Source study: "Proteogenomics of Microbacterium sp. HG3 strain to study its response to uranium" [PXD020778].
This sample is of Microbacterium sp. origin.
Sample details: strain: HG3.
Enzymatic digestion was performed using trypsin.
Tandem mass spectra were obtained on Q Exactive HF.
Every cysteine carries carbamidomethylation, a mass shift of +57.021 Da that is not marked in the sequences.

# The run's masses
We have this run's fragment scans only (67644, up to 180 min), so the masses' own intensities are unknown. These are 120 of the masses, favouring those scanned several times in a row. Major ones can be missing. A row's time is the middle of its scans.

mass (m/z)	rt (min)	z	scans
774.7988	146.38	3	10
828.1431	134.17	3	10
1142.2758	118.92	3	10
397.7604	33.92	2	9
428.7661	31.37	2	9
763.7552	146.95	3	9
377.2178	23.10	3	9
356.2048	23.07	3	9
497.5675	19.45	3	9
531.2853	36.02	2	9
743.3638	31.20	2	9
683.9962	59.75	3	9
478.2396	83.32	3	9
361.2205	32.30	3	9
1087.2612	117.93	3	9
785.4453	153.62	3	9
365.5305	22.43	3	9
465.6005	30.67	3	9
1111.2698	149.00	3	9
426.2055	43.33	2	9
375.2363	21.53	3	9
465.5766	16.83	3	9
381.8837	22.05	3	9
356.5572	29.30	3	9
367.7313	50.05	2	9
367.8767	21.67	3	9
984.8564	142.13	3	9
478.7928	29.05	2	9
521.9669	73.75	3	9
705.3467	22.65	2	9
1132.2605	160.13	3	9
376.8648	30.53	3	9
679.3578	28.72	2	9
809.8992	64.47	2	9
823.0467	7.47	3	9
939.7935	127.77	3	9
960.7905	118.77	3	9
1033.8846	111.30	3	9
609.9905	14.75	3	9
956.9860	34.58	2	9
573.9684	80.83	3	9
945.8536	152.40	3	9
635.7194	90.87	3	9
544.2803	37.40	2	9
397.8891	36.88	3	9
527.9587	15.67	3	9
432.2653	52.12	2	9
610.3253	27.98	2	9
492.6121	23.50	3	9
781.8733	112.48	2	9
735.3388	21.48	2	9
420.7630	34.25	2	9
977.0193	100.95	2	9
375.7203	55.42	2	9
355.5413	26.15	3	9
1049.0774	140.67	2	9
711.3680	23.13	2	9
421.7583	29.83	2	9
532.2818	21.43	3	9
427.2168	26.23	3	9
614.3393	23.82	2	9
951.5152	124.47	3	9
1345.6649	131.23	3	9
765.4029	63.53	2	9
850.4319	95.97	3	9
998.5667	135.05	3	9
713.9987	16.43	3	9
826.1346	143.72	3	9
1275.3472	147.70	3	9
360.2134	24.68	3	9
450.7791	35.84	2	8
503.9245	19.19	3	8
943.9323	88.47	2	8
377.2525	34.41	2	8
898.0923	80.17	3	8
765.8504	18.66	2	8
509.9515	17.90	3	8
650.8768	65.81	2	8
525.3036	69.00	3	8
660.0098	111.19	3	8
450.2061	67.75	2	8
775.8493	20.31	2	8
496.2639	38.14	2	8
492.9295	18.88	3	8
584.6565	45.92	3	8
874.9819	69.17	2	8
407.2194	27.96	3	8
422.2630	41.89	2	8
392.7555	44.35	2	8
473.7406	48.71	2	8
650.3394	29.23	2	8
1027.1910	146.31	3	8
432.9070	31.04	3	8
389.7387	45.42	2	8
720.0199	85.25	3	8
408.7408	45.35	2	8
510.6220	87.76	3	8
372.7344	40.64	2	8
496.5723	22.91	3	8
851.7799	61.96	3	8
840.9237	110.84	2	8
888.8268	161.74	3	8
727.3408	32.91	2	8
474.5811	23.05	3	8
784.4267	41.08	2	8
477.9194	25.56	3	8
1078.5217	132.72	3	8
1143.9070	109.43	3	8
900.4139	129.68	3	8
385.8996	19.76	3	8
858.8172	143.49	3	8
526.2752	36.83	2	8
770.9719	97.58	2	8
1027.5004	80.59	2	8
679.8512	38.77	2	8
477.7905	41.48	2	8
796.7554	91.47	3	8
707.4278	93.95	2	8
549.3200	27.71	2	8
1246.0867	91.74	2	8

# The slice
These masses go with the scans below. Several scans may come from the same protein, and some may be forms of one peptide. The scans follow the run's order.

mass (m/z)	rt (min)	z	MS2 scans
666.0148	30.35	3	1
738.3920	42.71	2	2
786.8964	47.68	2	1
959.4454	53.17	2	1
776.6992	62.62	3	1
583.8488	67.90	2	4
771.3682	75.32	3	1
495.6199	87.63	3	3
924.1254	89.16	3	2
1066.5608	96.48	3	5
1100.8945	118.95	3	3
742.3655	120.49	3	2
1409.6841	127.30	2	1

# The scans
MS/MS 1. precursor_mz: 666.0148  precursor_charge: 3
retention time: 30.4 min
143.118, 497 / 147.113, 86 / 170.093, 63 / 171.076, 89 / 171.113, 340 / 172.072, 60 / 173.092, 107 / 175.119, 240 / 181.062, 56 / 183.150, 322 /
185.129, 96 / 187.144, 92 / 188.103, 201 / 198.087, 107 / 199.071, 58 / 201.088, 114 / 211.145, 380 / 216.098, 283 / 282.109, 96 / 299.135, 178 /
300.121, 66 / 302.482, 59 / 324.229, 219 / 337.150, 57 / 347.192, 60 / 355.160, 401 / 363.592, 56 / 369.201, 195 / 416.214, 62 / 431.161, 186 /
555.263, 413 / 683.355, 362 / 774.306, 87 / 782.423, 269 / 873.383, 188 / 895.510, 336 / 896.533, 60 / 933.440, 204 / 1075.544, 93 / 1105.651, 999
Annotated peaks: y(1) 175.119, y(3) 369.201, y(5) 555.263, y(6) 683.355, y(7) 782.423, y(8) 895.510, y(10) 1105.651, b(2) 216.098, b(2)-H2O 198.087, b(2)-NH3 199.071, b(3)-H2O 299.135, b(3)-NH3 300.121, b(4)-NH3 431.161, b(8)-H2O 774.306, b(9)-H2O 873.383, a(2) 188.103, internal AE-CO 173.092, internal PI-CO 183.150, internal AE 201.088, internal PI 211.145, internal PII 324.229
Assignment: QSTMAESGVPIIVKGEGHR
Posterior probability: 0.90
Protein: Aspartate aminotransferase family protein (NMQ05_13265, A0ACD4B3P0, Microbacterium maritypicum)

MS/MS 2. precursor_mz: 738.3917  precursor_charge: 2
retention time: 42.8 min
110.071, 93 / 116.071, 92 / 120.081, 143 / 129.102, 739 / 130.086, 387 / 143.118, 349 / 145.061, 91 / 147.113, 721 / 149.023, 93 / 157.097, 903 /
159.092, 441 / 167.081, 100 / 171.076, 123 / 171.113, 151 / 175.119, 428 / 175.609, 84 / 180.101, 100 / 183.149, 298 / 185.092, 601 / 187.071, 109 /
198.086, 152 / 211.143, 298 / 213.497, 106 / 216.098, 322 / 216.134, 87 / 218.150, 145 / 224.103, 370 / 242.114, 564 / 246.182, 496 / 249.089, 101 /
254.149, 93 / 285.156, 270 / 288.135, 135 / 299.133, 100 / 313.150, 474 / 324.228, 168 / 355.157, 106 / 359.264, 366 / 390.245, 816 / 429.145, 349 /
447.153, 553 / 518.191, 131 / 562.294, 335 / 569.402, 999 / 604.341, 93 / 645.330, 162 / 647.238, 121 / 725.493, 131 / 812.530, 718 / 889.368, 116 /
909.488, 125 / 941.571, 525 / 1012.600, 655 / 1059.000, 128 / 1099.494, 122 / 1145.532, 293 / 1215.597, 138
Annotated peaks: y(1) 147.113, y(2) 246.182, y(3) 359.264, y(5) 569.402, y(7) 725.493, y(8) 812.530, y(9) 941.571, y(10) 1012.600, b(2) 216.098, y(1)-H2O 129.102, y(1)-NH3 130.086, b(2)-H2O 198.086, b(3)-H2O 299.133, b(4)-NH3 447.153, b(5)-NH3 518.191, b(6)-NH3 647.238, b(9)-H2O 889.368, b(11)-H2O 1099.494, internal GVP 254.149, internal PII 324.228
Assignment: QSTM[+15.9949]AESGVPIIVK
Posterior probability: 0.99
Protein: Aspartate aminotransferase family protein (NMQ05_13265, A0ACD4B3P0, Microbacterium maritypicum)

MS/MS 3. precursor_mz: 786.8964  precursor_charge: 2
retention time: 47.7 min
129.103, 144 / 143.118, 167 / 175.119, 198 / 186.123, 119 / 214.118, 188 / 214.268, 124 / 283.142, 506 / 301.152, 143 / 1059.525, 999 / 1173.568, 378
Annotated peaks: y(1) 175.119, y(10) 1059.525, y(11) 1173.568, b(2) 214.118, b(3) 301.152, b(3)-H2O 283.142, a(2) 186.123
Assignment: VNSVNPGDVNTGMLR
Posterior probability: 0.90
Protein: Glucose 1-dehydrogenase (NMQ05_01415, A0ACD4B741, Microbacterium maritypicum)

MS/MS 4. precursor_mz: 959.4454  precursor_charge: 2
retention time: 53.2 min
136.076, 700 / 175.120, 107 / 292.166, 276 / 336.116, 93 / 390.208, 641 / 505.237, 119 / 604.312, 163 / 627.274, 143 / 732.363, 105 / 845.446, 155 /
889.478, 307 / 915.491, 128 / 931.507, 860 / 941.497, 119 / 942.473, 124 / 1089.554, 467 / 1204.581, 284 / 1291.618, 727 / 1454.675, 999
Annotated peaks: y(1) 175.120, y(4) 390.208, y(5) 505.237, y(6) 604.312, y(9) 889.478, y(11) 1089.554, y(12) 1204.581, y(13) 1291.618, y(14) 1454.675, b(3) 336.116, b(5) 627.274, internal YK 292.166, imm Y 136.076
Assignment: DGYKYSDAETAIVDGASR
Posterior probability: 0.99

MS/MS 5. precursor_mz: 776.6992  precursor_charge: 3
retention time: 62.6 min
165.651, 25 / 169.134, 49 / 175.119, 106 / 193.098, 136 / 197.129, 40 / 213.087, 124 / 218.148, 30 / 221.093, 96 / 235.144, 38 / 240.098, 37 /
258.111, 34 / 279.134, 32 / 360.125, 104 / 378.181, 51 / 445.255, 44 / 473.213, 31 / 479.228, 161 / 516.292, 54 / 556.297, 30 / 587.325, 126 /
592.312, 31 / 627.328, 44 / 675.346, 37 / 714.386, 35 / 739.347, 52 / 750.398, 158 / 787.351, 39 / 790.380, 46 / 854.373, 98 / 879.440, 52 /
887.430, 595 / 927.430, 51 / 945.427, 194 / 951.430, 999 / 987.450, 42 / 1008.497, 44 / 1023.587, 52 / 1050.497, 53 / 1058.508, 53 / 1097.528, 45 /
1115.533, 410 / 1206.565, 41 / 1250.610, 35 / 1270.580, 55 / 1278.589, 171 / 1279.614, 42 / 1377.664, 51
Annotated peaks: y(2) 218.148, y(3) 378.181, y(4) 479.228, y(5) 592.312, y(6) 739.347, y(7) 854.373, y(8) 951.430, y(9) 1050.497, y(11) 1270.580, b(6) 627.328, b(7) 787.351, b(9) 945.427, b(9)^2 473.213, b(10) 1058.508, b(11) 1115.533, b(12) 1278.589, b(13) 1377.664, y(6)-CH4SO 675.346, y(7)-CH4SO 790.380, y(8)-CH4SO 887.430, b(11)-H2O 1097.528, internal VP-CO 169.134, internal GY-CO 193.098, internal VP 197.129, internal PD 213.087, internal GY 221.093, internal PDM[+15.9949] 360.125
Assignment: LGHTFACTGLGYVPDM[+15.9949]ITCAK
Posterior probability: 0.99
Protein: Aspartate aminotransferase family protein (NMQ05_13265, A0ACD4B3P0, Microbacterium maritypicum)

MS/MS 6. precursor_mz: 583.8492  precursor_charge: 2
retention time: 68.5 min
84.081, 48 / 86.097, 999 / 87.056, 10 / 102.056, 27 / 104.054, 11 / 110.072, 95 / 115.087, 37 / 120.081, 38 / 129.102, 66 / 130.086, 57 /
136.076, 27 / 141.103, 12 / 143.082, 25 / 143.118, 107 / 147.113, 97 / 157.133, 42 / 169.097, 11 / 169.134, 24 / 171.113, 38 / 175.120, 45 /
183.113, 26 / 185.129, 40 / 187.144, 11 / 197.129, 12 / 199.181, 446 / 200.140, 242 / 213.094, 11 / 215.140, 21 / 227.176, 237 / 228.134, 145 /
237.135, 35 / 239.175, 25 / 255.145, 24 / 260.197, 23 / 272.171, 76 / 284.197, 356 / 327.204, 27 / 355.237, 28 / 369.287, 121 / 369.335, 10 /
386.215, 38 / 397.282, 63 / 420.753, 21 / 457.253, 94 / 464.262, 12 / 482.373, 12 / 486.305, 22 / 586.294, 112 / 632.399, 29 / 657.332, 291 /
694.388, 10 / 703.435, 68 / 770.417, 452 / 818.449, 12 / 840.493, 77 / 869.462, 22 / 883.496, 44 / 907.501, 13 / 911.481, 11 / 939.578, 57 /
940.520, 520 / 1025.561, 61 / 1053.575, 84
Annotated peaks: y(1) 175.120, y(2) 272.171, y(4) 386.215, y(5) 457.253, y(6) 586.294, y(7) 657.332, y(8) 770.417, y(9) 883.496, y(10) 940.520, b(2) 227.176, b(3) 284.197, b(4) 397.282, y(2)-NH3 255.145, a(2) 199.181, a(4) 369.287, internal LG-CO 143.118, internal LA-CO 157.133, internal LG 171.113, internal LA 185.129, internal GILA 355.237, imm L/I 86.097, imm E 102.056
Assignment: LLGILAEAGGPR
Posterior probability: 0.50
Runners-up: LLGLLAEAGGPR 0.50
Leucine and isoleucine cannot be told apart here.
Protein: IclR family transcriptional regulator (F6W70_15040, A0AAD3X234, Microbacterium maritypicum)

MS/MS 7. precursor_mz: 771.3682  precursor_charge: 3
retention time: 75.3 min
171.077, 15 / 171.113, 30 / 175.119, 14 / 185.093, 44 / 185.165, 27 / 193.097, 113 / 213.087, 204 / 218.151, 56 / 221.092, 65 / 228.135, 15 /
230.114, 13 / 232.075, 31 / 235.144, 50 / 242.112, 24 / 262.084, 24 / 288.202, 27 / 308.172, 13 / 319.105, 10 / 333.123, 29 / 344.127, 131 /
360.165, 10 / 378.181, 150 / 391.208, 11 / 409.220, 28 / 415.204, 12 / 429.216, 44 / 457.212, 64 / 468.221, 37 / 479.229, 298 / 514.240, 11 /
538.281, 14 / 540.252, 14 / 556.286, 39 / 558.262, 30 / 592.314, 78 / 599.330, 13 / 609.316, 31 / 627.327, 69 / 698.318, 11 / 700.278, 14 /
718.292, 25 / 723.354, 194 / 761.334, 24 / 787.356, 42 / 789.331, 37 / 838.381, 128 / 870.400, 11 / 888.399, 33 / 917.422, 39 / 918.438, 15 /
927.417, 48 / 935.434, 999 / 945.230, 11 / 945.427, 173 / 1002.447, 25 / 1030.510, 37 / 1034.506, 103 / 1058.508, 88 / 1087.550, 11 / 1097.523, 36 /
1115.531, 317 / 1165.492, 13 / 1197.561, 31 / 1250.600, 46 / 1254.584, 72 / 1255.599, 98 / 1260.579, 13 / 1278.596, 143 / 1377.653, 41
Against scan 5, this peptide measures about 15.99 Da lighter. The peaks in common include that scan's b(10), b(11), b(12), b(13), y(2), y(3), y(4) and y(5). Shifted by that mass: scan 5's y(6) to 723.354, y(7) to 838.381, y(8) to 935.434, y(9) to 1034.506, y(11) to 1254.584.
Annotated peaks: y(2) 218.151, y(3) 378.181, y(4) 479.229, y(5) 592.314, y(6) 723.354, y(7) 838.381, y(8) 935.434, y(8)^2 468.221, y(9) 1034.506, y(10) 1197.561, y(11) 1254.584, b(2) 171.113, b(3) 308.172, b(4) 409.220, b(5) 556.286, b(6) 627.327, b(7) 787.356, b(8) 888.399, b(9) 945.427, b(10) 1058.508, b(11) 1115.531, b(11)^2 558.262, b(12) 1278.596, b(13) 1377.653, b(4)-H2O 391.208, b(5)-H2O 538.281, b(6)-H2O 609.316, b(8)-H2O 870.400, b(9)-H2O 927.417, b(11)-H2O 1097.523, b(12)-H2O 1260.579, a(6) 599.330, a(10) 1030.510, a(12) 1250.600, internal PD-CO 185.093, internal GY-CO 193.097, internal PD 213.087, internal GY 221.092, internal GLG 228.135, internal AC 232.075, internal CT 262.084, internal CTG 319.105, internal ACT 333.123, internal PDM 344.127, internal PDMI 457.212, internal PDMITC 718.292
Assignment: LGHTFACTGLGYVPDMITCAK
Posterior probability: 0.99
Protein: Aspartate aminotransferase family protein (NMQ05_13265, A0ACD4B3P0, Microbacterium maritypicum)

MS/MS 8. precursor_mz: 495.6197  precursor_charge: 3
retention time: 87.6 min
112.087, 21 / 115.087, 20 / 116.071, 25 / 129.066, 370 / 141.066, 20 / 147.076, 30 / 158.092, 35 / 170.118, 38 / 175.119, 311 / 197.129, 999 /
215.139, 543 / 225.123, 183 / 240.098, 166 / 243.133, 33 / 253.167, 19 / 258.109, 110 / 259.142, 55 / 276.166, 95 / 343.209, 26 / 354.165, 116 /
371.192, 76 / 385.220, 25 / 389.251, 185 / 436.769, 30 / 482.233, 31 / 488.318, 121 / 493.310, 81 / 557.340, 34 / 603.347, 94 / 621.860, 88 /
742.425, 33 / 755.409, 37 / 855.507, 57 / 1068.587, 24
Annotated peaks: y(1) 175.119, y(2) 276.166, y(3) 389.251, y(4) 488.318, y(5) 603.347, y(7)^2 436.769, y(8)^2 493.310, y(9)^2 557.340, y(10)^2 621.860, b(2) 243.133, y(1)-NH3 158.092, y(2)-NH3 259.142, y(6)-NH3 742.425, y(7)-NH3 855.507, b(2)-H2O 225.123, b(3)-H2O 354.165, a(2) 215.139, internal EQ-H2O 240.098, internal EQ 258.109, internal IEQ 371.192, internal LRD 385.220, imm R-NH3 112.087
Assignment: EIEQILRDVLTR
Posterior probability: 0.99
Protein: Aspartate aminotransferase family protein (NMQ05_13265, A0ACD4B3P0, Microbacterium maritypicum)

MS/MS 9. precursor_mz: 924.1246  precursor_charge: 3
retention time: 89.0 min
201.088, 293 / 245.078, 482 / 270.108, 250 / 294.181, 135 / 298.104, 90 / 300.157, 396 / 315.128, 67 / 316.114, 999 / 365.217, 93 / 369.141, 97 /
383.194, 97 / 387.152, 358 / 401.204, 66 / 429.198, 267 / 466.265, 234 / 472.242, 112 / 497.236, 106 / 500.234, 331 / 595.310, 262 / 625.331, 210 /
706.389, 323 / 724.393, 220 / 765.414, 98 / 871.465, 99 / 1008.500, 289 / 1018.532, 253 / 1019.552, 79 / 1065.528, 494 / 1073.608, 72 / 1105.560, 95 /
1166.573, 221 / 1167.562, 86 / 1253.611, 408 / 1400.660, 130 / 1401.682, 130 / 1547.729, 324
Annotated peaks: y(2) 294.181, y(3) 365.217, y(4) 466.265, y(5) 595.310, y(7) 765.414, y(10) 1008.500, y(11) 1065.528, y(12) 1166.573, y(13) 1253.611, y(14) 1400.660, y(15) 1547.729, b(3) 300.157, b(4) 429.198, b(5) 500.234, a(4) 401.204, a(5) 472.242, internal EA 201.088, internal DE 245.078, internal PGD 270.108, internal ADE-H2O 298.104, internal GGEA 315.128, internal ADE 316.114, internal PGDL 383.194, internal ADEA 387.152, internal PGDLN 497.236, internal PGDLNK 625.331
Assignment: LADEAPGDLNKVFFSTGGGEAVETAFK
Posterior probability: 0.99
Protein: Aspartate aminotransferase family protein (NMQ05_13265, A0ACD4B3P0, Microbacterium maritypicum)

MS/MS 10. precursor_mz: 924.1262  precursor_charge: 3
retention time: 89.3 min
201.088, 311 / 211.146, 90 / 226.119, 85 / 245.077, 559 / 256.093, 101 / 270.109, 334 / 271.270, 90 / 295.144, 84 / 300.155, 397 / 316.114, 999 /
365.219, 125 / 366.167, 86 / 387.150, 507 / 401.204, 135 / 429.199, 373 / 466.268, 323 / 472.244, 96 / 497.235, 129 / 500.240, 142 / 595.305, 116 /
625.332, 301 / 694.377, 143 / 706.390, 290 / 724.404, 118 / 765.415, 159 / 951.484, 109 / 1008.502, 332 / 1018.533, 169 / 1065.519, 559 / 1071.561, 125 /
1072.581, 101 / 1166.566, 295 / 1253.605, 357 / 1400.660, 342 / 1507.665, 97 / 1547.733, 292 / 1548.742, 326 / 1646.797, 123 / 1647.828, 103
Same precursor as scan 9 and at about the same time. Shared peaks include scan 9's y(5), y(7), y(10), y(11), y(12), y(13), y(14) and y(15).
Annotated peaks: y(3) 365.219, y(4) 466.268, y(5) 595.305, y(6) 694.377, y(7) 765.415, y(9) 951.484, y(10) 1008.502, y(11) 1065.519, y(12) 1166.566, y(13) 1253.605, y(14) 1400.660, y(15) 1547.733, y(16) 1646.797, b(3) 300.155, b(4) 429.199, b(5) 500.240, a(4) 401.204, internal EA 201.088, internal APG 226.119, internal DE 245.077, internal PGD 270.109, internal FF 295.144, internal ADE 316.114, internal ADEA 387.150, internal PGDLN 497.235, internal PGDLNK 625.332, y(15) 13C 1548.742
Assignment: LADEAPGDLNKVFFSTGGGEAVETAFK
Posterior probability: 0.99
Protein: Aspartate aminotransferase family protein (NMQ05_13265, A0ACD4B3P0, Microbacterium maritypicum)

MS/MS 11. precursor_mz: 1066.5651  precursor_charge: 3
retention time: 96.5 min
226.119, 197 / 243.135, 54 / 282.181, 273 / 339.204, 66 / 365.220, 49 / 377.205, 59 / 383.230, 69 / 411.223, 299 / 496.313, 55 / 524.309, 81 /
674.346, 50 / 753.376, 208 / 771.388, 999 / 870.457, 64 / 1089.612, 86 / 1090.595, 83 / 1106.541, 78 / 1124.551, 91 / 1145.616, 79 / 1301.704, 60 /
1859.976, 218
Annotated peaks: y(3) 377.205, y(6) 674.346, y(7) 771.388, y(8) 870.457, y(10) 1145.616, y(12) 1301.704, y(17) 1859.976, b(4) 383.230, b(5) 496.313, y(7)-H2O 753.376, b(4)-H2O 365.220, internal PQ 226.119, internal LE 243.135, internal IPA 282.181, internal IPQ 339.204, internal PALE 411.223, internal PALEL 524.309
Assignment: TIPALELNDGNSIPQLGYGVFKVPPAETEK
Posterior probability: 0.90

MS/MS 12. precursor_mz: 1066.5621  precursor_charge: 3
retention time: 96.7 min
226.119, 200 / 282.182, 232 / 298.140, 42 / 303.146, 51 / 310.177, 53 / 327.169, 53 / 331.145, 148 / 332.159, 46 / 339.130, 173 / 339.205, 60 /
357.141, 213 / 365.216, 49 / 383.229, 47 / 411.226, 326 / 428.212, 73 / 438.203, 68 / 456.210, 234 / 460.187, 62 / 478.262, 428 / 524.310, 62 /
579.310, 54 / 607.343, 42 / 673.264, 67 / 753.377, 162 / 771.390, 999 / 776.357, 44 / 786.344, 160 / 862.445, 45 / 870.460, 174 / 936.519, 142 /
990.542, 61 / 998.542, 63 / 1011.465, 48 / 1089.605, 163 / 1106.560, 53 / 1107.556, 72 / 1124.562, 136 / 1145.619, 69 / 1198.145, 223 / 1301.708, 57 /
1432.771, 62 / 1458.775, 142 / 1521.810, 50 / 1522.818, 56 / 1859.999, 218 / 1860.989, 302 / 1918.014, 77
Same precursor as scan 11 and at about the same time. Recurring here: scan 11's b(4), y(7), y(8), y(10), y(12) and y(17).
Annotated peaks: y(7) 771.390, y(8) 870.460, y(9) 998.542, y(10) 1145.619, y(12) 1301.708, y(14) 1521.810, y(17) 1859.999, b(4) 383.229, y(7)-H2O 753.377, b(4)-H2O 365.216, b(6)-H2O 607.343, internal IPA 282.182, internal PAE 298.140, internal IPQ 339.205, internal PALE 411.226, internal PALEL 524.310, y(14) 13C 1522.818, y(17) 13C 1860.989
Assignment: TIPALELNDGNSIPQLGYGVFKVPPAETEK
Posterior probability: 0.90

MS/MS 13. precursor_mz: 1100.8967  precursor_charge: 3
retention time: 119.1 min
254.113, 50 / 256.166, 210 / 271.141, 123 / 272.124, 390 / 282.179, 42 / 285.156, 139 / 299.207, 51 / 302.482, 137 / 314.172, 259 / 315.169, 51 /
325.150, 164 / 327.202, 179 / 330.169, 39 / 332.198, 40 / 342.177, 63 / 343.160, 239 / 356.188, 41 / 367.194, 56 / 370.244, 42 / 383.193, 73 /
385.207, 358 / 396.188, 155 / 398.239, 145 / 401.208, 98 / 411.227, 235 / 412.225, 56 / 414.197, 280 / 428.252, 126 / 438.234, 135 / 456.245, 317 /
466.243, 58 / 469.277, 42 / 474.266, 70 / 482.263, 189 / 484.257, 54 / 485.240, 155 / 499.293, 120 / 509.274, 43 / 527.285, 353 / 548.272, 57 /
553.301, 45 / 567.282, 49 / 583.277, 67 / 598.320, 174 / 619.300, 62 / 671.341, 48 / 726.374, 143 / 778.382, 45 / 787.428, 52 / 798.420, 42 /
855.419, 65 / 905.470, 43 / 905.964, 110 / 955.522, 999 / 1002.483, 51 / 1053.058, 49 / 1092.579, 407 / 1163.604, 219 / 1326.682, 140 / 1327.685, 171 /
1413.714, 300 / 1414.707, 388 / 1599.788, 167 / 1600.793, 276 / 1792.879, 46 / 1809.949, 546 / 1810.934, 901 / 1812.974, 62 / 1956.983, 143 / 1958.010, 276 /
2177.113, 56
Annotated peaks: y(4) 474.266, y(7) 787.428, y(9) 955.522, y(10) 1092.579, y(11) 1163.604, y(12) 1326.682, y(13) 1413.714, y(14) 1599.788, y(16) 1809.949, y(16)^2 905.470, y(17) 1956.983, b(3) 314.172, b(4) 385.207, b(5) 456.245, b(6) 527.285, b(7) 598.320, b(8) 726.374, y(16)-NH3 1792.879, y(26)-NH3^2 1414.707, b(4)-H2O 367.194, b(5)-H2O 438.234, b(6)-H2O 509.274, a(5) 428.252, internal AEA-H2O 254.113, internal AAI 256.166, internal AAQ 271.141, internal AEA 272.124, internal AAAA 285.156, internal SEL 330.169, internal LAF 332.198, internal AAAQ 342.177, internal AEAA 343.160, internal PAAIE 482.263, internal PLWS 484.257, y(12) 13C 1327.685, y(14) 13C 1600.793
Assignment: LAEAAAAQASELAFFPLWSYAHPAAIELADR
Posterior probability: 0.99
Protein: Aspartate aminotransferase family protein (NMQ05_13265, A0ACD4B3P0, Microbacterium maritypicum)

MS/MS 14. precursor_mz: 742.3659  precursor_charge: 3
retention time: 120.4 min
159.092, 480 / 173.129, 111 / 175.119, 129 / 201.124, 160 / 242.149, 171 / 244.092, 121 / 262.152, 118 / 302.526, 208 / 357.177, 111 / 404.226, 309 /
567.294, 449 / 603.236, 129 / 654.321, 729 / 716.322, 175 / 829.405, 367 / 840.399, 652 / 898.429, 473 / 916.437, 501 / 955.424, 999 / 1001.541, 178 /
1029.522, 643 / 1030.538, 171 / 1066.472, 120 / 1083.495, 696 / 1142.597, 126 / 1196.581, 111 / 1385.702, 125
Annotated peaks: y(1) 175.119, y(2) 262.152, y(4) 404.226, y(5) 567.294, y(6) 654.321, y(7) 840.399, y(8) 955.424, y(9) 1083.495, y(10) 1196.581, b(5) 603.236, b(6) 716.322, b(7) 829.405, b(8) 916.437, b(9) 1029.522, b(10) 1142.597, b(12) 1385.702, y(9)-NH3 1066.472, b(8)-H2O 898.429, internal IS-CO 173.129, internal IS 201.124, internal LQ 242.149, internal QD 244.092, internal LQD 357.177, imm W 159.092
Assignment: TDRDDLISLLQDWSYAASR
Posterior probability: 0.99

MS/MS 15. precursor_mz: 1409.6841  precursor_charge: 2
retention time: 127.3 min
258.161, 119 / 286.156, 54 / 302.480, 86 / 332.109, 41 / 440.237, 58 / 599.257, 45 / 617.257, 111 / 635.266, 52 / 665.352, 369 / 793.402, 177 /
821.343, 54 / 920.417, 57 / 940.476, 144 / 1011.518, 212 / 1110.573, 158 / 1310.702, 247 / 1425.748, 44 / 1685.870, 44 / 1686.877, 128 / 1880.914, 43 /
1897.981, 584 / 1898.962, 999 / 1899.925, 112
Annotated peaks: no assignments
Assignment: unidentified
Part of the spectrum fits: WVSEDFGVPDFLDSLVAFQPQQHR [z=2] - b(2) 286.156, y(3) 440.237, b(5) 617.257, y(5) 665.352, y(6) 793.402, b(7) 821.343, b(8) 920.417, y(7) 940.476, y(8) 1011.518, y(9) 1110.573, y(11) 1310.702, y(14) 1685.870

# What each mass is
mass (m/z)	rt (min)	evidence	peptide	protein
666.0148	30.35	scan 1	QSTMAESGVPIIVKGEGHR	Aspartate aminotransferase family protein (A0ACD4B3P0)
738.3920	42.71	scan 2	QSTM[+15.9949]AESGVPIIVK	Aspartate aminotransferase family protein (A0ACD4B3P0)
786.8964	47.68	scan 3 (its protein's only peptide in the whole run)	VNSVNPGDVNTGMLR	Glucose 1-dehydrogenase (A0ACD4B741) (rests on one peptide)
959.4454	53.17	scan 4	DGYKYSDAETAIVDGASR	-
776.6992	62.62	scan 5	LGHTFACTGLGYVPDM[+15.9949]ITCAK	Aspartate aminotransferase family protein (A0ACD4B3P0)
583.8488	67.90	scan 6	LLGILAEAGGPR (I or L uncertain)	IclR family transcriptional regulator (A0AAD3X234)
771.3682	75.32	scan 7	LGHTFACTGLGYVPDMITCAK	Aspartate aminotransferase family protein (A0ACD4B3P0)
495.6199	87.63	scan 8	EIEQILRDVLTR	Aspartate aminotransferase family protein (A0ACD4B3P0)
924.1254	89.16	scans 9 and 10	LADEAPGDLNKVFFSTGGGEAVETAFK	Aspartate aminotransferase family protein (A0ACD4B3P0)
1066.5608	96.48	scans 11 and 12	TIPALELNDGNSIPQLGYGVFKVPPAETEK	-
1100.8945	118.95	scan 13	LAEAAAAQASELAFFPLWSYAHPAAIELADR	Aspartate aminotransferase family protein (A0ACD4B3P0)
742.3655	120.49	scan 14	TDRDDLISLLQDWSYAASR	-
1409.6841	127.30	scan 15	unknown	-

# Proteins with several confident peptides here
- Scans 1, 2, 5, 7, 8, 9, 10 and 13: 6 peptides of Aspartate aminotransferase family protein (NMQ05_13265, A0ACD4B3P0, Microbacterium maritypicum). These scans cover residues 28-46, 74-131, 274-294 and 448-459 of its 464 residues.